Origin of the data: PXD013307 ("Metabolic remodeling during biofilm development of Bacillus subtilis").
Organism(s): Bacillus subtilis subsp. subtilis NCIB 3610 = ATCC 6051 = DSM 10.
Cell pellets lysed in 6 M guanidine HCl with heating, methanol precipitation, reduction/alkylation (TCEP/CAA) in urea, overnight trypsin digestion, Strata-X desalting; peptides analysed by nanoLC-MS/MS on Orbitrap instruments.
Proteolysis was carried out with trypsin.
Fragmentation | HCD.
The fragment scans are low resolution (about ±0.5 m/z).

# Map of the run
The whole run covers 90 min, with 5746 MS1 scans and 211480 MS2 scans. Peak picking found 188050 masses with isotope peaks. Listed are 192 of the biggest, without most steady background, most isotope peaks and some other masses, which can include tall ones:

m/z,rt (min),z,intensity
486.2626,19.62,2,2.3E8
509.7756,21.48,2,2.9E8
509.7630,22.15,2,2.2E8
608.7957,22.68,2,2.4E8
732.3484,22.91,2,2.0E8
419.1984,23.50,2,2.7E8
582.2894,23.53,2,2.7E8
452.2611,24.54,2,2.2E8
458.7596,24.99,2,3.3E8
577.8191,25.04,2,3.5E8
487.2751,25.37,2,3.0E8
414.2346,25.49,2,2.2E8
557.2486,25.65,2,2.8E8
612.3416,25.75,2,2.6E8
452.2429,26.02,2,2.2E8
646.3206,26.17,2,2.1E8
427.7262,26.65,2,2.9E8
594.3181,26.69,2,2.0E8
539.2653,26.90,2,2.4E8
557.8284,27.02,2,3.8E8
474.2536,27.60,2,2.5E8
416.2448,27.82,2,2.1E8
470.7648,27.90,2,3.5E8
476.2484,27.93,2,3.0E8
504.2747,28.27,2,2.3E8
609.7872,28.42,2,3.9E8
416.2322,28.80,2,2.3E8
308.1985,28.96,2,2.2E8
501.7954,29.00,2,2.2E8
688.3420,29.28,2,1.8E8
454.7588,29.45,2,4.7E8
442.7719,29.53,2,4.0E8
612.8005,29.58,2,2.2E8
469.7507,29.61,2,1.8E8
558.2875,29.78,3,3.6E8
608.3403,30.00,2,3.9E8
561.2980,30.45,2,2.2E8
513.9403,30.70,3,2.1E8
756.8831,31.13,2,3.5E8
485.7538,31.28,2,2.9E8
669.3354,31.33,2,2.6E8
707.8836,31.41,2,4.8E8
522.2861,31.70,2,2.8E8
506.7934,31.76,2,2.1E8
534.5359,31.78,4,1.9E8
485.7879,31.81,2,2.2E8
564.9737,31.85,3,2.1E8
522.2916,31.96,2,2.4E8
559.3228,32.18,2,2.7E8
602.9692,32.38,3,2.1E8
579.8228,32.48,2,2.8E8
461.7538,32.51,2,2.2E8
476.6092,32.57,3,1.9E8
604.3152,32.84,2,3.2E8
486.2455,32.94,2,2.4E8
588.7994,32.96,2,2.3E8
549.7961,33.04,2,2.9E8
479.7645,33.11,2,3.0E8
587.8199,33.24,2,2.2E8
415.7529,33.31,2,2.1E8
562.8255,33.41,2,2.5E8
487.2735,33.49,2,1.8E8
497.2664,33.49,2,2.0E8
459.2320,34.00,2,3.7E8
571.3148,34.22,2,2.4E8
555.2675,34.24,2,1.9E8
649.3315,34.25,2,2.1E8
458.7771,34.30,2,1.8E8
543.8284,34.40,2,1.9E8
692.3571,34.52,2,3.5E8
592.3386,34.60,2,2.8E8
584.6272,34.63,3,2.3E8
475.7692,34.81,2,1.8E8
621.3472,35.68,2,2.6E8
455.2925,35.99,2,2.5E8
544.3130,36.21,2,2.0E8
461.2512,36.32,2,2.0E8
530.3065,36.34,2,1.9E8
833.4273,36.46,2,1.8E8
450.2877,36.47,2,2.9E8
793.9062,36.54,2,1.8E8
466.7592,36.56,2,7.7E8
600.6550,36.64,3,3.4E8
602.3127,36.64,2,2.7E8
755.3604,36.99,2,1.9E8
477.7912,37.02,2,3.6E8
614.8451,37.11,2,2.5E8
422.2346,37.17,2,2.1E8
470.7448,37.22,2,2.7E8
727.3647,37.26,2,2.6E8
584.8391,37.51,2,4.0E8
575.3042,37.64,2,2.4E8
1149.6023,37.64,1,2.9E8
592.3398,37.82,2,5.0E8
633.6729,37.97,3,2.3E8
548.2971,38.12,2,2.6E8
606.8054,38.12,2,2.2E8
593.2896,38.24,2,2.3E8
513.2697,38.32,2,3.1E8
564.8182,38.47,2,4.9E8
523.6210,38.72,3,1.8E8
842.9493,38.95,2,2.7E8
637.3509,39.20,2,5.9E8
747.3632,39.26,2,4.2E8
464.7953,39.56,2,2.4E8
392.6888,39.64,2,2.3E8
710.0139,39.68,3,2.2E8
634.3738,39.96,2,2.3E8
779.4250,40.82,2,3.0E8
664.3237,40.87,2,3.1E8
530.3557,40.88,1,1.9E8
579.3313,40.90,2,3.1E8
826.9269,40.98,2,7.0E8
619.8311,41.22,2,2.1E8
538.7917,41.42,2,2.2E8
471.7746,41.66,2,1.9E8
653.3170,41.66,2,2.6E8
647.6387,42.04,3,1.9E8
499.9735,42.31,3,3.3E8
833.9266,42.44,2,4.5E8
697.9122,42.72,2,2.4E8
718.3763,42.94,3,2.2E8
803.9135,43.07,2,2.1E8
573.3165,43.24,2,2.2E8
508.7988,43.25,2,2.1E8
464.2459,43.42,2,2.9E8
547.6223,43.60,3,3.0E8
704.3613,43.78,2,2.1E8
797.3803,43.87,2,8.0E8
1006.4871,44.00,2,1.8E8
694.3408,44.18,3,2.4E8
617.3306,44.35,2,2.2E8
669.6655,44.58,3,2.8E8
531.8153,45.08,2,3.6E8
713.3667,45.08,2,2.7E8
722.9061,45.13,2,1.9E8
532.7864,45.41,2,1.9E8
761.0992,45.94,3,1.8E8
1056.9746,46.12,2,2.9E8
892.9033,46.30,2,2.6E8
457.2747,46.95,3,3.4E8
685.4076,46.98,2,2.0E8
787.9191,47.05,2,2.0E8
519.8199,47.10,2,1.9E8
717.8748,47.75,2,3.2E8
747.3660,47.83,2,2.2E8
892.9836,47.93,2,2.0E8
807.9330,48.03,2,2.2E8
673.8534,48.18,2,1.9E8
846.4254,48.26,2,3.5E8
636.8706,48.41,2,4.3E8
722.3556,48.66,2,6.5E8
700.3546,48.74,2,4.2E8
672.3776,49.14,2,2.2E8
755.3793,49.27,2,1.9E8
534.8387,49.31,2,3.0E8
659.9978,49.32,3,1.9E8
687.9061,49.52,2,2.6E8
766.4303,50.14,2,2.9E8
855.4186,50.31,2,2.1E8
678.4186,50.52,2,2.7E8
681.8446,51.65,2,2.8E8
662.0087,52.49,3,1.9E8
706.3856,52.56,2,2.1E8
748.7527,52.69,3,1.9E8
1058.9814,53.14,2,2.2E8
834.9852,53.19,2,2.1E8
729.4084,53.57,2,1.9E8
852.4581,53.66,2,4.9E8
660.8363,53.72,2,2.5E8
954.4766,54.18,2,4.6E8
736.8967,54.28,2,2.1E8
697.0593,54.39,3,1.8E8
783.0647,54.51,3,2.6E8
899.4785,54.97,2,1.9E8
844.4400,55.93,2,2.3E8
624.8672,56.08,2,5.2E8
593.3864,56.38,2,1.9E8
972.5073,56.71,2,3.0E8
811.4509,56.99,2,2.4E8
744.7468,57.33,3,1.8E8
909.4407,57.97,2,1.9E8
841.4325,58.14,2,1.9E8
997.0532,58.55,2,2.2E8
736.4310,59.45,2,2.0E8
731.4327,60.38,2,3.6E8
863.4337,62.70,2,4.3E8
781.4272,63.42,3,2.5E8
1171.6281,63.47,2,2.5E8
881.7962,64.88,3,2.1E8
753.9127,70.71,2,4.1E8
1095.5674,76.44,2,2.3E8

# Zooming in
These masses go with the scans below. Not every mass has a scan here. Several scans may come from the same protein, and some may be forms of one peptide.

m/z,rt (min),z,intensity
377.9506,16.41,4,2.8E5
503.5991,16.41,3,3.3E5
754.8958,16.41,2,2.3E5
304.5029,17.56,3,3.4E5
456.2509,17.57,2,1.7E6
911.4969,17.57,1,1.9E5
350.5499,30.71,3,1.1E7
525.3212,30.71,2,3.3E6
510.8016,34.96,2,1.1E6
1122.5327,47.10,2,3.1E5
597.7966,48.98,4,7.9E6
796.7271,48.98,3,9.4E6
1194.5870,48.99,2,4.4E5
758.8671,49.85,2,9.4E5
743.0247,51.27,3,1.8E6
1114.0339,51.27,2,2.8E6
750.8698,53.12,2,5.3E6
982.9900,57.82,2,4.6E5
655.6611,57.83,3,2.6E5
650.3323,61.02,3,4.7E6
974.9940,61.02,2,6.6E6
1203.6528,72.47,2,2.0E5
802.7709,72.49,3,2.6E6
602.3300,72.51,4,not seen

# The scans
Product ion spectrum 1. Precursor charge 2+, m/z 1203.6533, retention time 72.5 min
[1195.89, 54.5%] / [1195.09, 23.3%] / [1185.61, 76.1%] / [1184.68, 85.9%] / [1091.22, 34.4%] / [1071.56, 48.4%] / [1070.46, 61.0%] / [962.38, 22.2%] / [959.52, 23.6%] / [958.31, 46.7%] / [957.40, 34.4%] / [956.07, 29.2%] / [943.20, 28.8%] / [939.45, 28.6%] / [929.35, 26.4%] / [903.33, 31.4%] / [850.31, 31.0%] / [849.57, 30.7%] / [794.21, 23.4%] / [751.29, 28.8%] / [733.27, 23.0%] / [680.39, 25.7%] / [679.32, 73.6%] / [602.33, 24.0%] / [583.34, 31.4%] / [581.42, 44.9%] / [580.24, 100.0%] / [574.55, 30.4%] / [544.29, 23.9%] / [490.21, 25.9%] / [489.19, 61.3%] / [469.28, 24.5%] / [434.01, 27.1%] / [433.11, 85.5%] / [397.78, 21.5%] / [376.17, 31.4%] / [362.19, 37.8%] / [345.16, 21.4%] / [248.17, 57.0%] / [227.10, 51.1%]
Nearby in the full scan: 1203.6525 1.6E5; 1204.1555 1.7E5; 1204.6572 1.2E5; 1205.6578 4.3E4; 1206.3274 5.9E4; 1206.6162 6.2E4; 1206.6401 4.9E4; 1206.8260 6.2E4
Marked peaks: y2 +TK 248.17, y3 +N 362.19, y4 +A 433.11, y5 +F 580.24, y6 +V 679.32, y8 +GI 849.57, y9 +L 962.38, y14^2 794.21, b2 +LL 227.10, b4 +FD 489.19, b5 +I 602.33, b6 +M 733.27, b8 +SH 957.40, b9 +L 1070.46, b10 +N 1184.68, y3-17 345.16, b8-18 939.45, a8 929.35, y4 13C 434.01, b4 13C 490.21, y5 13C 581.42, y6 13C 680.39, b9 13C 1071.56, b10 13C 1185.61
Putative peptide: LLFDIMSHLNPYLGIVFANTK
Chance of being right: 99%
Source protein: DEAD-box ATP-dependent RNA helicase CshB (cshB, P54475)

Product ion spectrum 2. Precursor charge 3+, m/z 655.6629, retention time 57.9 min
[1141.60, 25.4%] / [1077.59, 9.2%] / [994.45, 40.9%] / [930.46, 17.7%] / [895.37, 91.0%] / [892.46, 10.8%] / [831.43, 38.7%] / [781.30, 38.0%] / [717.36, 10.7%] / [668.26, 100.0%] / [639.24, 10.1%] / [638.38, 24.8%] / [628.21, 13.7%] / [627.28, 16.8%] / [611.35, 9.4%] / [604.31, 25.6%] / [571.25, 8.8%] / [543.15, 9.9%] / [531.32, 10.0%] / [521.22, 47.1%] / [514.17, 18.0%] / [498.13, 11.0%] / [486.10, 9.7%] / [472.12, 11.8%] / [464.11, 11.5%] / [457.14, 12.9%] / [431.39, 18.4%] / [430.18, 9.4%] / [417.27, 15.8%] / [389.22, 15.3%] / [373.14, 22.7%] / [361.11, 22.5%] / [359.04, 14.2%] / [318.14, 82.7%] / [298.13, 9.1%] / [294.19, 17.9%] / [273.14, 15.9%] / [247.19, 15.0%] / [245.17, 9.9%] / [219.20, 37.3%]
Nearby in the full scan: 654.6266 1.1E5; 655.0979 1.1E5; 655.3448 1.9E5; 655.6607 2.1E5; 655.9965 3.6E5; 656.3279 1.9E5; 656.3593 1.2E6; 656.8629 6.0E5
Marked peaks: y3 +PEK 373.14, y4 +I 486.10, y8 892.46, b7^2 431.39
Putative peptide: MPEDLQM[+15.9949]LVFSATIPEK
Chance of being right: 40%
Could also be: M[+15.9949]PEDLQMLVFSATIPEK, probability 25%
Too few site-determining ions to place the modification firmly.
Source protein: DEAD-box ATP-dependent RNA helicase CshB (cshB, P54475), if the peptide is right

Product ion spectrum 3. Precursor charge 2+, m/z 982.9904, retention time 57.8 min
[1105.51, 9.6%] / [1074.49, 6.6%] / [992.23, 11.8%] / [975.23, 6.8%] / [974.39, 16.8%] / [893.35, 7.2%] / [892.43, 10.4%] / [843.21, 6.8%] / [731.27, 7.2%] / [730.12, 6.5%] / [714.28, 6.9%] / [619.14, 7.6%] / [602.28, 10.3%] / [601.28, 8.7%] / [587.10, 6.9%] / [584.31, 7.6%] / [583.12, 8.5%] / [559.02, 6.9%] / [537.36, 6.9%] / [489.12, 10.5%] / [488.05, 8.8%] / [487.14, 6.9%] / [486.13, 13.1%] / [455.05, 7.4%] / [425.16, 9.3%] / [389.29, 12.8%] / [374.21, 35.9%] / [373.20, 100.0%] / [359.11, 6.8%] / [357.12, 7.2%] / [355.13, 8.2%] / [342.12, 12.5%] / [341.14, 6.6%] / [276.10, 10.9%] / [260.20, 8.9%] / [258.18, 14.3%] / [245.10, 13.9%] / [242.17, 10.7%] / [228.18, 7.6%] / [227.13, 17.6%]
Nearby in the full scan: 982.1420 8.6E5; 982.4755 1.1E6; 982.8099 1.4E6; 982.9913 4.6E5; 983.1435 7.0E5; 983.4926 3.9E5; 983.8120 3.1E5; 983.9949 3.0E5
Marked peaks: y2 +EK 276.10, y3 +P 373.20, y4 +I 486.13, y8 892.43, b2 +M[+15.9949]P 245.10, b4 +ED 489.12, b5 +L 602.28, b8 +QML 974.39, y2-18 258.18, y3-18 355.13, b2-18 227.13, b7-18 843.21, y3 13C 374.21, y8 13C 893.35, b8 13C 975.23
Putative peptide: M[+15.9949]PEDLQMLVFSATIPEK
Chance of being right: 99%
Source protein: DEAD-box ATP-dependent RNA helicase CshB (cshB, P54475)

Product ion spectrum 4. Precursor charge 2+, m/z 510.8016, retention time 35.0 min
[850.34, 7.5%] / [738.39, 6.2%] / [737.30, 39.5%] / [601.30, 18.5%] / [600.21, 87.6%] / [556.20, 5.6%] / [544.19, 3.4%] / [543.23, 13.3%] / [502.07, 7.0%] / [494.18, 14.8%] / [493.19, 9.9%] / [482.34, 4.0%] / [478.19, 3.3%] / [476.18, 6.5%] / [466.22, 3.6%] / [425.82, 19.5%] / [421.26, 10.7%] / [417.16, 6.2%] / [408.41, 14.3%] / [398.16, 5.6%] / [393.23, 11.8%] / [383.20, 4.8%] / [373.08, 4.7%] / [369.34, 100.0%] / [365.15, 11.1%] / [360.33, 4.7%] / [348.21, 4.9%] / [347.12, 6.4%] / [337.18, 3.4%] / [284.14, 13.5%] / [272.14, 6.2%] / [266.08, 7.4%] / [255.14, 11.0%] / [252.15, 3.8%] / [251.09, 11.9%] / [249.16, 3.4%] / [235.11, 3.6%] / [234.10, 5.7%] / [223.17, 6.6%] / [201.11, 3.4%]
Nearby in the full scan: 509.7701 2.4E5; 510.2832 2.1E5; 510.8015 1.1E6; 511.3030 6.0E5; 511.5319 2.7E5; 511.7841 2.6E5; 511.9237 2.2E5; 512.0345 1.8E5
Marked peaks: y3 +TPR 373.08, y5 +GL 543.23, y6 +G 600.21, y7 +H 737.30, y7^2 369.34, y8 +L 850.34, y8^2 425.82, y9^2 +L 482.34, b3 +GLL 284.14, b4 +H 421.26, b5 +G 478.19, y2-17 255.14, b3-18 266.08, a4 393.23, y5 13C 544.19, y6 13C 601.30, y7 13C 738.39
Putative peptide: GLLHGGLTPR
Chance of being right: 99%
Source protein: DEAD-box ATP-dependent RNA helicase CshB (cshB, P54475)

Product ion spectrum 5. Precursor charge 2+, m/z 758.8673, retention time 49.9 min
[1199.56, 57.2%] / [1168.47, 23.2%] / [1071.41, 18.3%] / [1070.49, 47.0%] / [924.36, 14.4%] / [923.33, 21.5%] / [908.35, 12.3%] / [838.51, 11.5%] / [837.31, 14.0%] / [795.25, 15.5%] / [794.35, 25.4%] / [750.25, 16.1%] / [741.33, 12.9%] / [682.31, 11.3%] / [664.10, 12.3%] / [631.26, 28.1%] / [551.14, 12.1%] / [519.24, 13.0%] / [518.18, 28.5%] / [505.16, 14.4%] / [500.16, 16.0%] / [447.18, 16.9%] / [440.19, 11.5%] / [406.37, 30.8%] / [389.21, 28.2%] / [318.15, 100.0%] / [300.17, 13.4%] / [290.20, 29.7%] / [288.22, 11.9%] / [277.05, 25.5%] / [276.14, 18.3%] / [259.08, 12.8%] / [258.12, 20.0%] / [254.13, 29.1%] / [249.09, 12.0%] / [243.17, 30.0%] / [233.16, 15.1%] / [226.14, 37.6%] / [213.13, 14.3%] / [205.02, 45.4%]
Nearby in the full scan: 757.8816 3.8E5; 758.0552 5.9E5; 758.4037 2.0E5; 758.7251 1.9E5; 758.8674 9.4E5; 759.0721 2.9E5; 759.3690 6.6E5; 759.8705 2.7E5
Marked peaks: y2 +EK 276.14, y3 +L 389.21, y4 +E 518.18, y5 +L 631.26, y6 +Y 794.35, y7 +E 923.33, y8 +F 1070.49, y9 +E 1199.56, b2 +M[+15.9949]G 205.02, b3 +I 318.15, b4 +E 447.18, y2-18 258.12, b3-18 300.17, a3 290.20, y4 13C 519.24, y6 13C 795.25, y7 13C 924.36, y8 13C 1071.41
Putative peptide: M[+15.9949]GIEFEYLELEK
Chance of being right: 99%
Source protein: DEAD-box ATP-dependent RNA helicase CshB (cshB, P54475)

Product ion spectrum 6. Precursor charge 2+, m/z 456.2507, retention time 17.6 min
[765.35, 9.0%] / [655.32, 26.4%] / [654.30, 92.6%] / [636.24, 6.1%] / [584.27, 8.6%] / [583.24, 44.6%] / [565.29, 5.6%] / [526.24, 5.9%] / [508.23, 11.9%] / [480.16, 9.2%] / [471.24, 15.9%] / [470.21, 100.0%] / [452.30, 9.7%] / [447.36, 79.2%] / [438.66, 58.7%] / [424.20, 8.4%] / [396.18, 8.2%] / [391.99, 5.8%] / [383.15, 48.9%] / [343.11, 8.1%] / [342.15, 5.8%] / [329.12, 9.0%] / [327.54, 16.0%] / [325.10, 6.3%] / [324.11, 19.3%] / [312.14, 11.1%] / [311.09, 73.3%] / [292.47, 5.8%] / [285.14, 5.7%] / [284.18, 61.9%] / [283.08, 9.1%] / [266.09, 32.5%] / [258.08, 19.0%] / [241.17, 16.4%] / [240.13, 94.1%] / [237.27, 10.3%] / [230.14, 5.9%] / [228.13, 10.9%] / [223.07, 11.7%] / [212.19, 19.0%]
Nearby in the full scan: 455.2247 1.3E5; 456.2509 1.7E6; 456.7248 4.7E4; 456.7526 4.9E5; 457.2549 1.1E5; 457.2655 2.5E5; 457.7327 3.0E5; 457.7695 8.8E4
Marked peaks: y2 +HK 284.18, y3 +V 383.15, y4 +S 470.21, y5 +L 583.24, y6 +A 654.30, y6^2 327.54, b2 +EQ 258.08, b3 +A 329.12, b7 765.35, y2-18 266.09, y5-18 565.29, y6-18 636.24, b2-18 240.13, b3-18 311.09, b4-18 424.20, a2 230.14, prec-18^2 447.36, y4 13C 471.24, y5 13C 584.27, y6 13C 655.32
Putative peptide: EQALSVHK
Chance of being right: 99%
Source protein: DEAD-box ATP-dependent RNA helicase CshB (cshB, P54475)

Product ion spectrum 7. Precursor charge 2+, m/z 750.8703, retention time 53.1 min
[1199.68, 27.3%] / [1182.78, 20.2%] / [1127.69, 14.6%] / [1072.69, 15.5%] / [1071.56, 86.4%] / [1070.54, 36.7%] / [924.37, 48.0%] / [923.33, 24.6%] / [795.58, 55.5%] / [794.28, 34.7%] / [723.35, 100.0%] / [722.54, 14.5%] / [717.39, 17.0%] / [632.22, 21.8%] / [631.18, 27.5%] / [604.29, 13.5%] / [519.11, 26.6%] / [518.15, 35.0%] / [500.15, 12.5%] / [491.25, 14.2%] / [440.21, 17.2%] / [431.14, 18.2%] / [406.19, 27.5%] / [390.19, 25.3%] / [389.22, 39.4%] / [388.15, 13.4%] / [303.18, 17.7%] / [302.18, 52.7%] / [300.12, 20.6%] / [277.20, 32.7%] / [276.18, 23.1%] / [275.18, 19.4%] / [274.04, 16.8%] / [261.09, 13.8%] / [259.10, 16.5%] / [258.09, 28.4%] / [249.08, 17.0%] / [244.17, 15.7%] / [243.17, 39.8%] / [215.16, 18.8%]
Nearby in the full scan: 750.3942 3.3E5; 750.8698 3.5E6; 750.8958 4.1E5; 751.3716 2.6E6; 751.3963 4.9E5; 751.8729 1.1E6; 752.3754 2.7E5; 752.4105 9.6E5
Relative to scan 5, the neutral mass is about 15.99 Da lighter. The peaks in common include that scan's y2, y3, y4, y5, y6, y7, y8 and y9. Moved by the same mass: that scan's b3 to 302.18, b4 to 431.14.
Marked peaks: y2 +EK 276.18, y3 +L 389.22, y4 +E 518.15, y5 +L 631.18, y6 +Y 794.28, y7 +E 923.33, y8 +F 1070.54, y9 +E 1199.68, b3 +MGI 302.18, b4 +E 431.14, y2-18 258.09, y4-18 500.15, a3 274.04
Putative peptide: MGIEFEYLELEK
Chance of being right: 99%
Source protein: DEAD-box ATP-dependent RNA helicase CshB (cshB, P54475)

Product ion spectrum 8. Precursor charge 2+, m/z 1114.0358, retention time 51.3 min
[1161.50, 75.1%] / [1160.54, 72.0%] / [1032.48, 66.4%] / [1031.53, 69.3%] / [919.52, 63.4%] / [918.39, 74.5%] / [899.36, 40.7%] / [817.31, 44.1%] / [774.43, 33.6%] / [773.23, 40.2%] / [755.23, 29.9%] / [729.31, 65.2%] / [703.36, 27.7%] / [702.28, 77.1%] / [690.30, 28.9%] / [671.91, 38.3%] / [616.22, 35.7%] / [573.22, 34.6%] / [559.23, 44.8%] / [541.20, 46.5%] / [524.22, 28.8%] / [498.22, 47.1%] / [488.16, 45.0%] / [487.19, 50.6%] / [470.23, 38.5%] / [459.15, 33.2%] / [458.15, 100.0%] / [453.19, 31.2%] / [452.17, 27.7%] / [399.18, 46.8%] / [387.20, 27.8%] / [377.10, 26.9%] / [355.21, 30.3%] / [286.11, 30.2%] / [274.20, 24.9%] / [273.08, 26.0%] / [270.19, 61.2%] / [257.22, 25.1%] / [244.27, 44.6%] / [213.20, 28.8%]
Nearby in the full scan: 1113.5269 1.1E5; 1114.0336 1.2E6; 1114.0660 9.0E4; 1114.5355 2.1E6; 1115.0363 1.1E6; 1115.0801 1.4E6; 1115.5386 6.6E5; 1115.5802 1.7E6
Marked peaks: y3 +LVR 387.20, y4 +A 458.15, y5 +D 573.22, y6 +E 702.28, y7 +D 817.31, y8 +T 918.39, y9 +L 1031.53, y10 +E 1160.54, b7 559.23, b8 +M 690.30, y2-17 257.22, b6-18 470.23, b7-18 541.20, b9-18 773.23, y4 13C 459.15, y6 13C 703.36
Putative peptide: AGSSGQAMTIYELTDEDALVR
Chance of being right: 99%
Source protein: DEAD-box ATP-dependent RNA helicase CshB (cshB, P54475)

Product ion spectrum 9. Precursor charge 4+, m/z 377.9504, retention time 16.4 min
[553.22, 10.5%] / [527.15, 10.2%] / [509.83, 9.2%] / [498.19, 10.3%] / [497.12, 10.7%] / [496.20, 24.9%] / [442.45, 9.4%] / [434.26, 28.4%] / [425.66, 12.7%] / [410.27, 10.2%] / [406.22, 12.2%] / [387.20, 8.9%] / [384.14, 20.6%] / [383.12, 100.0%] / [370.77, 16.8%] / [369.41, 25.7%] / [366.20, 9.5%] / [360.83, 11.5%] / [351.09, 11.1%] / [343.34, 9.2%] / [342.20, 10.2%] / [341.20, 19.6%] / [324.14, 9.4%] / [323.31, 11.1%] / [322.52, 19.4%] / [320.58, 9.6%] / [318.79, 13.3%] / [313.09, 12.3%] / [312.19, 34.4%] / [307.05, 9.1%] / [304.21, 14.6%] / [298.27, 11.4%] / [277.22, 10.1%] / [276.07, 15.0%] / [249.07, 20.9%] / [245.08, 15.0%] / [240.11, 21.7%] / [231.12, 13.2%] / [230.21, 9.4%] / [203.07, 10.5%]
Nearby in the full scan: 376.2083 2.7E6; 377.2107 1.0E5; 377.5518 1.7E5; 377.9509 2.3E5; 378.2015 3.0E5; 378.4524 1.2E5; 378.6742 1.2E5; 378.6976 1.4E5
Marked peaks: y2 +HR 312.19, y3 +A 383.12, y4 +I 496.20, y6^2 +DE 370.77, y7^2 +A 406.22, y3 13C 384.14, y4 13C 497.12
Putative peptide: KKTPNEADEIAHR
Chance of being right: 99%
Source protein: DEAD-box ATP-dependent RNA helicase CshB (cshB, P54475)

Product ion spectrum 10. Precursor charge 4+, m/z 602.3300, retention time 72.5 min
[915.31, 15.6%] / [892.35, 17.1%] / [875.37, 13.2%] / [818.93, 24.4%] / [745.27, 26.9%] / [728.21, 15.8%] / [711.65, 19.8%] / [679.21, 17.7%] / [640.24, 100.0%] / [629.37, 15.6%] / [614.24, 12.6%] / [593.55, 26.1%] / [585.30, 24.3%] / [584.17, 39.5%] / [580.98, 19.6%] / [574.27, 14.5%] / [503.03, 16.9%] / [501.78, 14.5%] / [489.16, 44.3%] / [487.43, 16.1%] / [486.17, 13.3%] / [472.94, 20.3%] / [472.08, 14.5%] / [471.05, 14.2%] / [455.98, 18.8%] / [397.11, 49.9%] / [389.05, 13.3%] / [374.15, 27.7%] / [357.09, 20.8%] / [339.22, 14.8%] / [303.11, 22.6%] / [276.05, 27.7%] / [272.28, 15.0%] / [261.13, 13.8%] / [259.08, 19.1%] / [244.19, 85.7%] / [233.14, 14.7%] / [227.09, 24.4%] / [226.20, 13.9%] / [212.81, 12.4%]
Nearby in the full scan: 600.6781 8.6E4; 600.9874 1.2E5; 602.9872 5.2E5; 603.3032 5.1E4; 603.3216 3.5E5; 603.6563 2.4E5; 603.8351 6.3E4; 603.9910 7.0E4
The same neutral mass as scan 1, at another charge and at about the same time. Recurring here: that scan's b2, b4 and y6.
Marked peaks: y6 679.21, y7^2 +I 397.11, y17^3 640.24, b2 +LL 227.09, b3 +F 374.15, b4 +D 489.16, a5 574.27
Putative peptide: LLFDIMSHLNPYLGIVFANTK
Chance of being right: 90%
Source protein: DEAD-box ATP-dependent RNA helicase CshB (cshB, P54475)

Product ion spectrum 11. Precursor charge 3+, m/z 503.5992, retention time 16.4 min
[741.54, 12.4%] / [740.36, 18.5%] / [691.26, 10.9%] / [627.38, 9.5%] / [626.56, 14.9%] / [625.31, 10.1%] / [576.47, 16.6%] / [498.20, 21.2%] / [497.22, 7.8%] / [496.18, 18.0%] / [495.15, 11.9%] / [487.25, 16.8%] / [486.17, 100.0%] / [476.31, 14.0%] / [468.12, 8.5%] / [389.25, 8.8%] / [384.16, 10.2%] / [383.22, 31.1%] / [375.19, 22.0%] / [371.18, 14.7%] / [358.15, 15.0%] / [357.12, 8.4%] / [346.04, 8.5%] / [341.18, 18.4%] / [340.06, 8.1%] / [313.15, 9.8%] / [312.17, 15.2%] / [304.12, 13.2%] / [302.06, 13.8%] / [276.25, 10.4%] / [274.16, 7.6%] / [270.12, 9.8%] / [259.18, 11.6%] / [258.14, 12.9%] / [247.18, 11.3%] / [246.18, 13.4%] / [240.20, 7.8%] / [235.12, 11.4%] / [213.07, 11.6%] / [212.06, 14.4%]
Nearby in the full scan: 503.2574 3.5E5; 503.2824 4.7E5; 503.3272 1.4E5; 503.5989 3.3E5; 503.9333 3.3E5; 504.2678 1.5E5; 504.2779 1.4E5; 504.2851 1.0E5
Same neutral mass as scan 9, in a different charge state and at about the same time. Shared peaks include that scan's y2, y3, y4 and y6^2.
Marked peaks: y2 +HR 312.17, y3 +A 383.22, y4 +I 496.18, y5 +E 625.31, y6 +D 740.36, y6^2 371.18, y10^2 576.47, b3 +KKT 358.15, b2-17 240.20, y3 13C 384.16, y4 13C 497.22
Putative peptide: KKTPNEADEIAHR
Chance of being right: 99%
Source protein: DEAD-box ATP-dependent RNA helicase CshB (cshB, P54475)

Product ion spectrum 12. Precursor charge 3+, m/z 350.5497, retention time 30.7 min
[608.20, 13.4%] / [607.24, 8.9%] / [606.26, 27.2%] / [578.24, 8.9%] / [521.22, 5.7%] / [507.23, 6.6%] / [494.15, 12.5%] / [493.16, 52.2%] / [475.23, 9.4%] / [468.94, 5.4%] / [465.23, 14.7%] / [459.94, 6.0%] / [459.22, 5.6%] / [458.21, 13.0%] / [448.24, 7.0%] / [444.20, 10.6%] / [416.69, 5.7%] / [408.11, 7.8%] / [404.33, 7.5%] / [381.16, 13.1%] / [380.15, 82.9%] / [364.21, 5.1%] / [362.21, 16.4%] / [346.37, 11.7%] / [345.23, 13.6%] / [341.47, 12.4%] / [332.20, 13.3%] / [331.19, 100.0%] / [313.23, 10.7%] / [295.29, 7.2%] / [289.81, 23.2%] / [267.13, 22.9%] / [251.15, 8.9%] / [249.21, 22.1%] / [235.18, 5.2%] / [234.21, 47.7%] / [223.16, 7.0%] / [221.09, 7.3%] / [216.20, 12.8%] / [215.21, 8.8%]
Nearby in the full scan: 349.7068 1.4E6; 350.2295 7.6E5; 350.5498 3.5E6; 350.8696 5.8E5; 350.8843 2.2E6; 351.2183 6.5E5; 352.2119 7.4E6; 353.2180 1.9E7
Marked peaks: y2 +SK 234.21, y3 +P 331.19, y4 +I 444.20, y7^2 +HIL 404.33, y8^2 +E 468.94, b3 +IEH 380.15, b4 +I 493.16, b5 +L 606.26, b4-18 475.23, b3 13C 381.16, b4 13C 494.15, b5 13C 607.24
Putative peptide: IEHILIPSK
Chance of being right: 99%
Source protein: DEAD-box ATP-dependent RNA helicase CshB (cshB, P54475)

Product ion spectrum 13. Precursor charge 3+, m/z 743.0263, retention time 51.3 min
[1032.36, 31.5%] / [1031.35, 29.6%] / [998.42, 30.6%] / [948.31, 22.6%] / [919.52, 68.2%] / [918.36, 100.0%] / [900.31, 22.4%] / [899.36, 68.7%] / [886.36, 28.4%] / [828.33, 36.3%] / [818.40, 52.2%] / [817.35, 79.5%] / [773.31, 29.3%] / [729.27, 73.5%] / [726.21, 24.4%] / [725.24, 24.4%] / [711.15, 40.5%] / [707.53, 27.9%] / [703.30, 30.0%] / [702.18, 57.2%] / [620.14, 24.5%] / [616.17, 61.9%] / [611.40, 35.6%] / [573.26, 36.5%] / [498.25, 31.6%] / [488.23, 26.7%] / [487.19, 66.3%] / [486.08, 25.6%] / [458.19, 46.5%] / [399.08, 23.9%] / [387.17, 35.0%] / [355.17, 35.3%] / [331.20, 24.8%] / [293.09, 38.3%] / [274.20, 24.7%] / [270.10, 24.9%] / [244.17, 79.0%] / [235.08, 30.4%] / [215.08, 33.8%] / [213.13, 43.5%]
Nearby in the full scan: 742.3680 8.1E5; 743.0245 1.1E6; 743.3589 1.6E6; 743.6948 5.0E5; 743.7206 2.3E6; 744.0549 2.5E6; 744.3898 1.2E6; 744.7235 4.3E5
Same neutral mass as scan 8, in a different charge state and at about the same time. Recurring here: that scan's y3, y4, y5, y6, y7, y8 and y9.
Marked peaks: y2 +VR 274.20, y3 +L 387.17, y4 +A 458.19, y5 +D 573.26, y6 +E 702.18, y7 +D 817.35, y8 +T 918.36, y9 +L 1031.35, b16^2 828.33, b9-18 773.31, b10-18 886.36, y6 13C 703.30, y7 13C 818.40, y8 13C 919.52
Putative peptide: AGSSGQAMTIYELTDEDALVR
Chance of being right: 90%
Source protein: DEAD-box ATP-dependent RNA helicase CshB (cshB, P54475)

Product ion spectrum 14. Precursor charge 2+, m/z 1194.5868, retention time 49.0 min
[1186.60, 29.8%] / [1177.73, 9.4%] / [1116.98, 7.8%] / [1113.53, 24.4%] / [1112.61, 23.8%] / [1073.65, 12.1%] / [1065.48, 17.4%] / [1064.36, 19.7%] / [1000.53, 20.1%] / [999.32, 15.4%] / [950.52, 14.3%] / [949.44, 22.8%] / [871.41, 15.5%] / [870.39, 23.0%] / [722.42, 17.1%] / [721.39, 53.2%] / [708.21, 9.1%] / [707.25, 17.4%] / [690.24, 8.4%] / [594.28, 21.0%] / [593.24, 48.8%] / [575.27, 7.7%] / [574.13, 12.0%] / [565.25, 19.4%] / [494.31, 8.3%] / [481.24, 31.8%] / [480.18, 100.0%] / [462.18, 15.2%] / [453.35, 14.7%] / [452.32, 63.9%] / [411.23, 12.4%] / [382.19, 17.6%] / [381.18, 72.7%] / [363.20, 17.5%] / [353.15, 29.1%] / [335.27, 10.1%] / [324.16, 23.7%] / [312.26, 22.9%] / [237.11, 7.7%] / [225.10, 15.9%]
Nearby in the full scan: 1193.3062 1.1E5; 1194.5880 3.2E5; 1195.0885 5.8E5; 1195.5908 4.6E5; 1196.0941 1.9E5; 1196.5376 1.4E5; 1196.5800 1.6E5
Marked peaks: y2 +HR 312.26, y3 +V 411.23, y4 +Y 574.13, y5 +F 721.39, y7 +LD 949.44, y8 +D 1064.36, y18^2 1116.98, b4 381.18, b5 +V 480.18, b6 +I 593.24, b7 +N 707.25, b8 +Y 870.39, b9 +E 999.32, b10 +L 1112.61, b4-18 363.20, b5-18 462.18, b7-17 690.24, a4 353.15, a5 452.32, a6 565.25, b4 13C 382.19, b5 13C 481.24, b6 13C 594.28, b7 13C 708.21, y5 13C 722.42, b8 13C 871.41, y7 13C 950.52
Putative peptide: GVSHVINYELPDDLDFYVHR
Chance of being right: 99%
Source protein: DEAD-box ATP-dependent RNA helicase CshB (cshB, P54475)

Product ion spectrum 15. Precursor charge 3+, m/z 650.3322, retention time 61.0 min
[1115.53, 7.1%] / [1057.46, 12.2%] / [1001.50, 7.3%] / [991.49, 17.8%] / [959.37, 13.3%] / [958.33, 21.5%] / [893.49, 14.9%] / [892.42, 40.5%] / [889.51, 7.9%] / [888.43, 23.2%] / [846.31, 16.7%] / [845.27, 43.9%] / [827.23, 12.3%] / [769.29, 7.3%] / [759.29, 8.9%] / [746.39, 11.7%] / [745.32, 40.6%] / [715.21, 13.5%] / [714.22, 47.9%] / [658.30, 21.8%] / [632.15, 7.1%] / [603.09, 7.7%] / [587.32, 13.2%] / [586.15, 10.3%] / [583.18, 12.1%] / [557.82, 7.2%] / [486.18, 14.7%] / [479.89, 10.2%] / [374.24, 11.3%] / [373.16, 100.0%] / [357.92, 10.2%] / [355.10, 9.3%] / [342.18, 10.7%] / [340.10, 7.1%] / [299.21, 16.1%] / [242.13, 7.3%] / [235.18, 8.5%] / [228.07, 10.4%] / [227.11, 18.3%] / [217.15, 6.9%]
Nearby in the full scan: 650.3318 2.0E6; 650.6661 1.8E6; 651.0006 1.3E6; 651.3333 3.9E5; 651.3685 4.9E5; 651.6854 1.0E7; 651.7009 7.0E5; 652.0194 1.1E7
Relative to scan 3, this peptide measures about 15.99 Da lighter. Recurring here: scan 3's y3, y4 and y8. Moved by the same mass: that scan's b5 to 586.15, b8 to 958.33.
Marked peaks: y3 +PEK 373.16, y4 +I 486.18, y5 +T 587.32, y6 +A 658.30, y7 +S 745.32, y8 +F 892.42, y9 +V 991.49, b5 586.15, b6 +Q 714.22, b7 +M 845.27, b8 +L 958.33, b8^2 479.89, b9 +V 1057.46, y3-18 355.10, b3-18 340.10, b7-18 827.23, y3 13C 374.24, b6 13C 715.21, y7 13C 746.39, b7 13C 846.31, y8 13C 893.49, b8 13C 959.37
Putative peptide: MPEDLQMLVFSATIPEK
Chance of being right: 99%
Source protein: DEAD-box ATP-dependent RNA helicase CshB (cshB, P54475)

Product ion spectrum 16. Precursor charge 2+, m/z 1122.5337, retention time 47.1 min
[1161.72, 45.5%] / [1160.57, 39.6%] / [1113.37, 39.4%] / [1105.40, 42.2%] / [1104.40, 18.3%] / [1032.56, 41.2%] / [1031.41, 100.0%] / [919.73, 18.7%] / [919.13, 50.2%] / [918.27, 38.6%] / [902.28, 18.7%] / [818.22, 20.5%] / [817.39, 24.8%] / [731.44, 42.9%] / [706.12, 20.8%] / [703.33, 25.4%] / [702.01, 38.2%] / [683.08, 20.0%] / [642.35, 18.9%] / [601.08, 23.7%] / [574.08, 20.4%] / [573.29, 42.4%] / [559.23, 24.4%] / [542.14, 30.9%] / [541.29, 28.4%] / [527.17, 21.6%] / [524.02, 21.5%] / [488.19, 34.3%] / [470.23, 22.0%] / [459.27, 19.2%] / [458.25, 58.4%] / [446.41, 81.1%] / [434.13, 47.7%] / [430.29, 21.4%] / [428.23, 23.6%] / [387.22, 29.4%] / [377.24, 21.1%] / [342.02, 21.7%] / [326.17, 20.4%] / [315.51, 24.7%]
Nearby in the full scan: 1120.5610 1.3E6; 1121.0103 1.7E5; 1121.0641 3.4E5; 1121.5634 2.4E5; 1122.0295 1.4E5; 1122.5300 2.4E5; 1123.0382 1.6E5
Marked peaks: y3 +LVR 387.22, y4 +A 458.25, y5 +D 573.29, y7 +DE 817.39, y8 +T 918.27, y9 +L 1031.41, y10 +E 1160.57, b6 488.19, b7 +A 559.23, b8 +M[+15.9949] 706.12, b5-18 342.02, b6-18 470.23, b7-18 541.29, b7-17 542.14, b10-18 902.28, y4 13C 459.27, y9 13C 1032.56
Putative peptide: AGSSGQAM[+15.9949]TIYELTDEDALVR picked at isotope +1
Chance of being right: 99%
Source protein: DEAD-box ATP-dependent RNA helicase CshB (cshB, P54475)

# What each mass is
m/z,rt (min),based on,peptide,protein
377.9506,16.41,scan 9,KKTPNEADEIAHR,cshB
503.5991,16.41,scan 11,KKTPNEADEIAHR,cshB
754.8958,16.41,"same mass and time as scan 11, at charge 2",KKTPNEADEIAHR,cshB
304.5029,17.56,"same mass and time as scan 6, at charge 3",EQALSVHK,cshB
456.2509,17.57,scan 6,EQALSVHK,cshB
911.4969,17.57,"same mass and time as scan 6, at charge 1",EQALSVHK,cshB
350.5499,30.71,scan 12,IEHILIPSK,cshB
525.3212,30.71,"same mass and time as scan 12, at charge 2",IEHILIPSK,cshB
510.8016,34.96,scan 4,GLLHGGLTPR,cshB
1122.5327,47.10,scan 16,AGSSGQAM[+15.9949]TIYELTDEDALVR picked at isotope +1,cshB
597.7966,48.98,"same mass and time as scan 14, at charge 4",GVSHVINYELPDDLDFYVHR,cshB
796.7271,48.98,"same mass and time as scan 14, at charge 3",GVSHVINYELPDDLDFYVHR,cshB
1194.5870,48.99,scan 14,GVSHVINYELPDDLDFYVHR,cshB
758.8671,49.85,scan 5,M[+15.9949]GIEFEYLELEK,cshB
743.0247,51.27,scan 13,AGSSGQAMTIYELTDEDALVR,cshB
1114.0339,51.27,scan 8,AGSSGQAMTIYELTDEDALVR,cshB
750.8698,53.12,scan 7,MGIEFEYLELEK,cshB
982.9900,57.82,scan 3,M[+15.9949]PEDLQMLVFSATIPEK,cshB
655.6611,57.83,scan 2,MPEDLQM[+15.9949]LVFSATIPEK (only a guess),"cshB, if the peptide is right"
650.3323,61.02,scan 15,MPEDLQMLVFSATIPEK,cshB
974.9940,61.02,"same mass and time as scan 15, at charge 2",MPEDLQMLVFSATIPEK,cshB
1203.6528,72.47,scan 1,LLFDIMSHLNPYLGIVFANTK,cshB
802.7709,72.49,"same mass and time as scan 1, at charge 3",LLFDIMSHLNPYLGIVFANTK,cshB
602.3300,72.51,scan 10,LLFDIMSHLNPYLGIVFANTK,cshB

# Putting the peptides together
- Scans 1, 3, 4, 5, 6, 7, 8, 9, 10, 11, 12, 13, 14, 15 and 16: 9 peptides of DEAD-box ATP-dependent RNA helicase CshB (cshB, P54475). These scans cover residues 142-149, 177-193, 220-228, 235-255, 273-282, 313-332, 339-359, 363-374 and 390-402 of its 438 residues. Scan 2 may belong here too.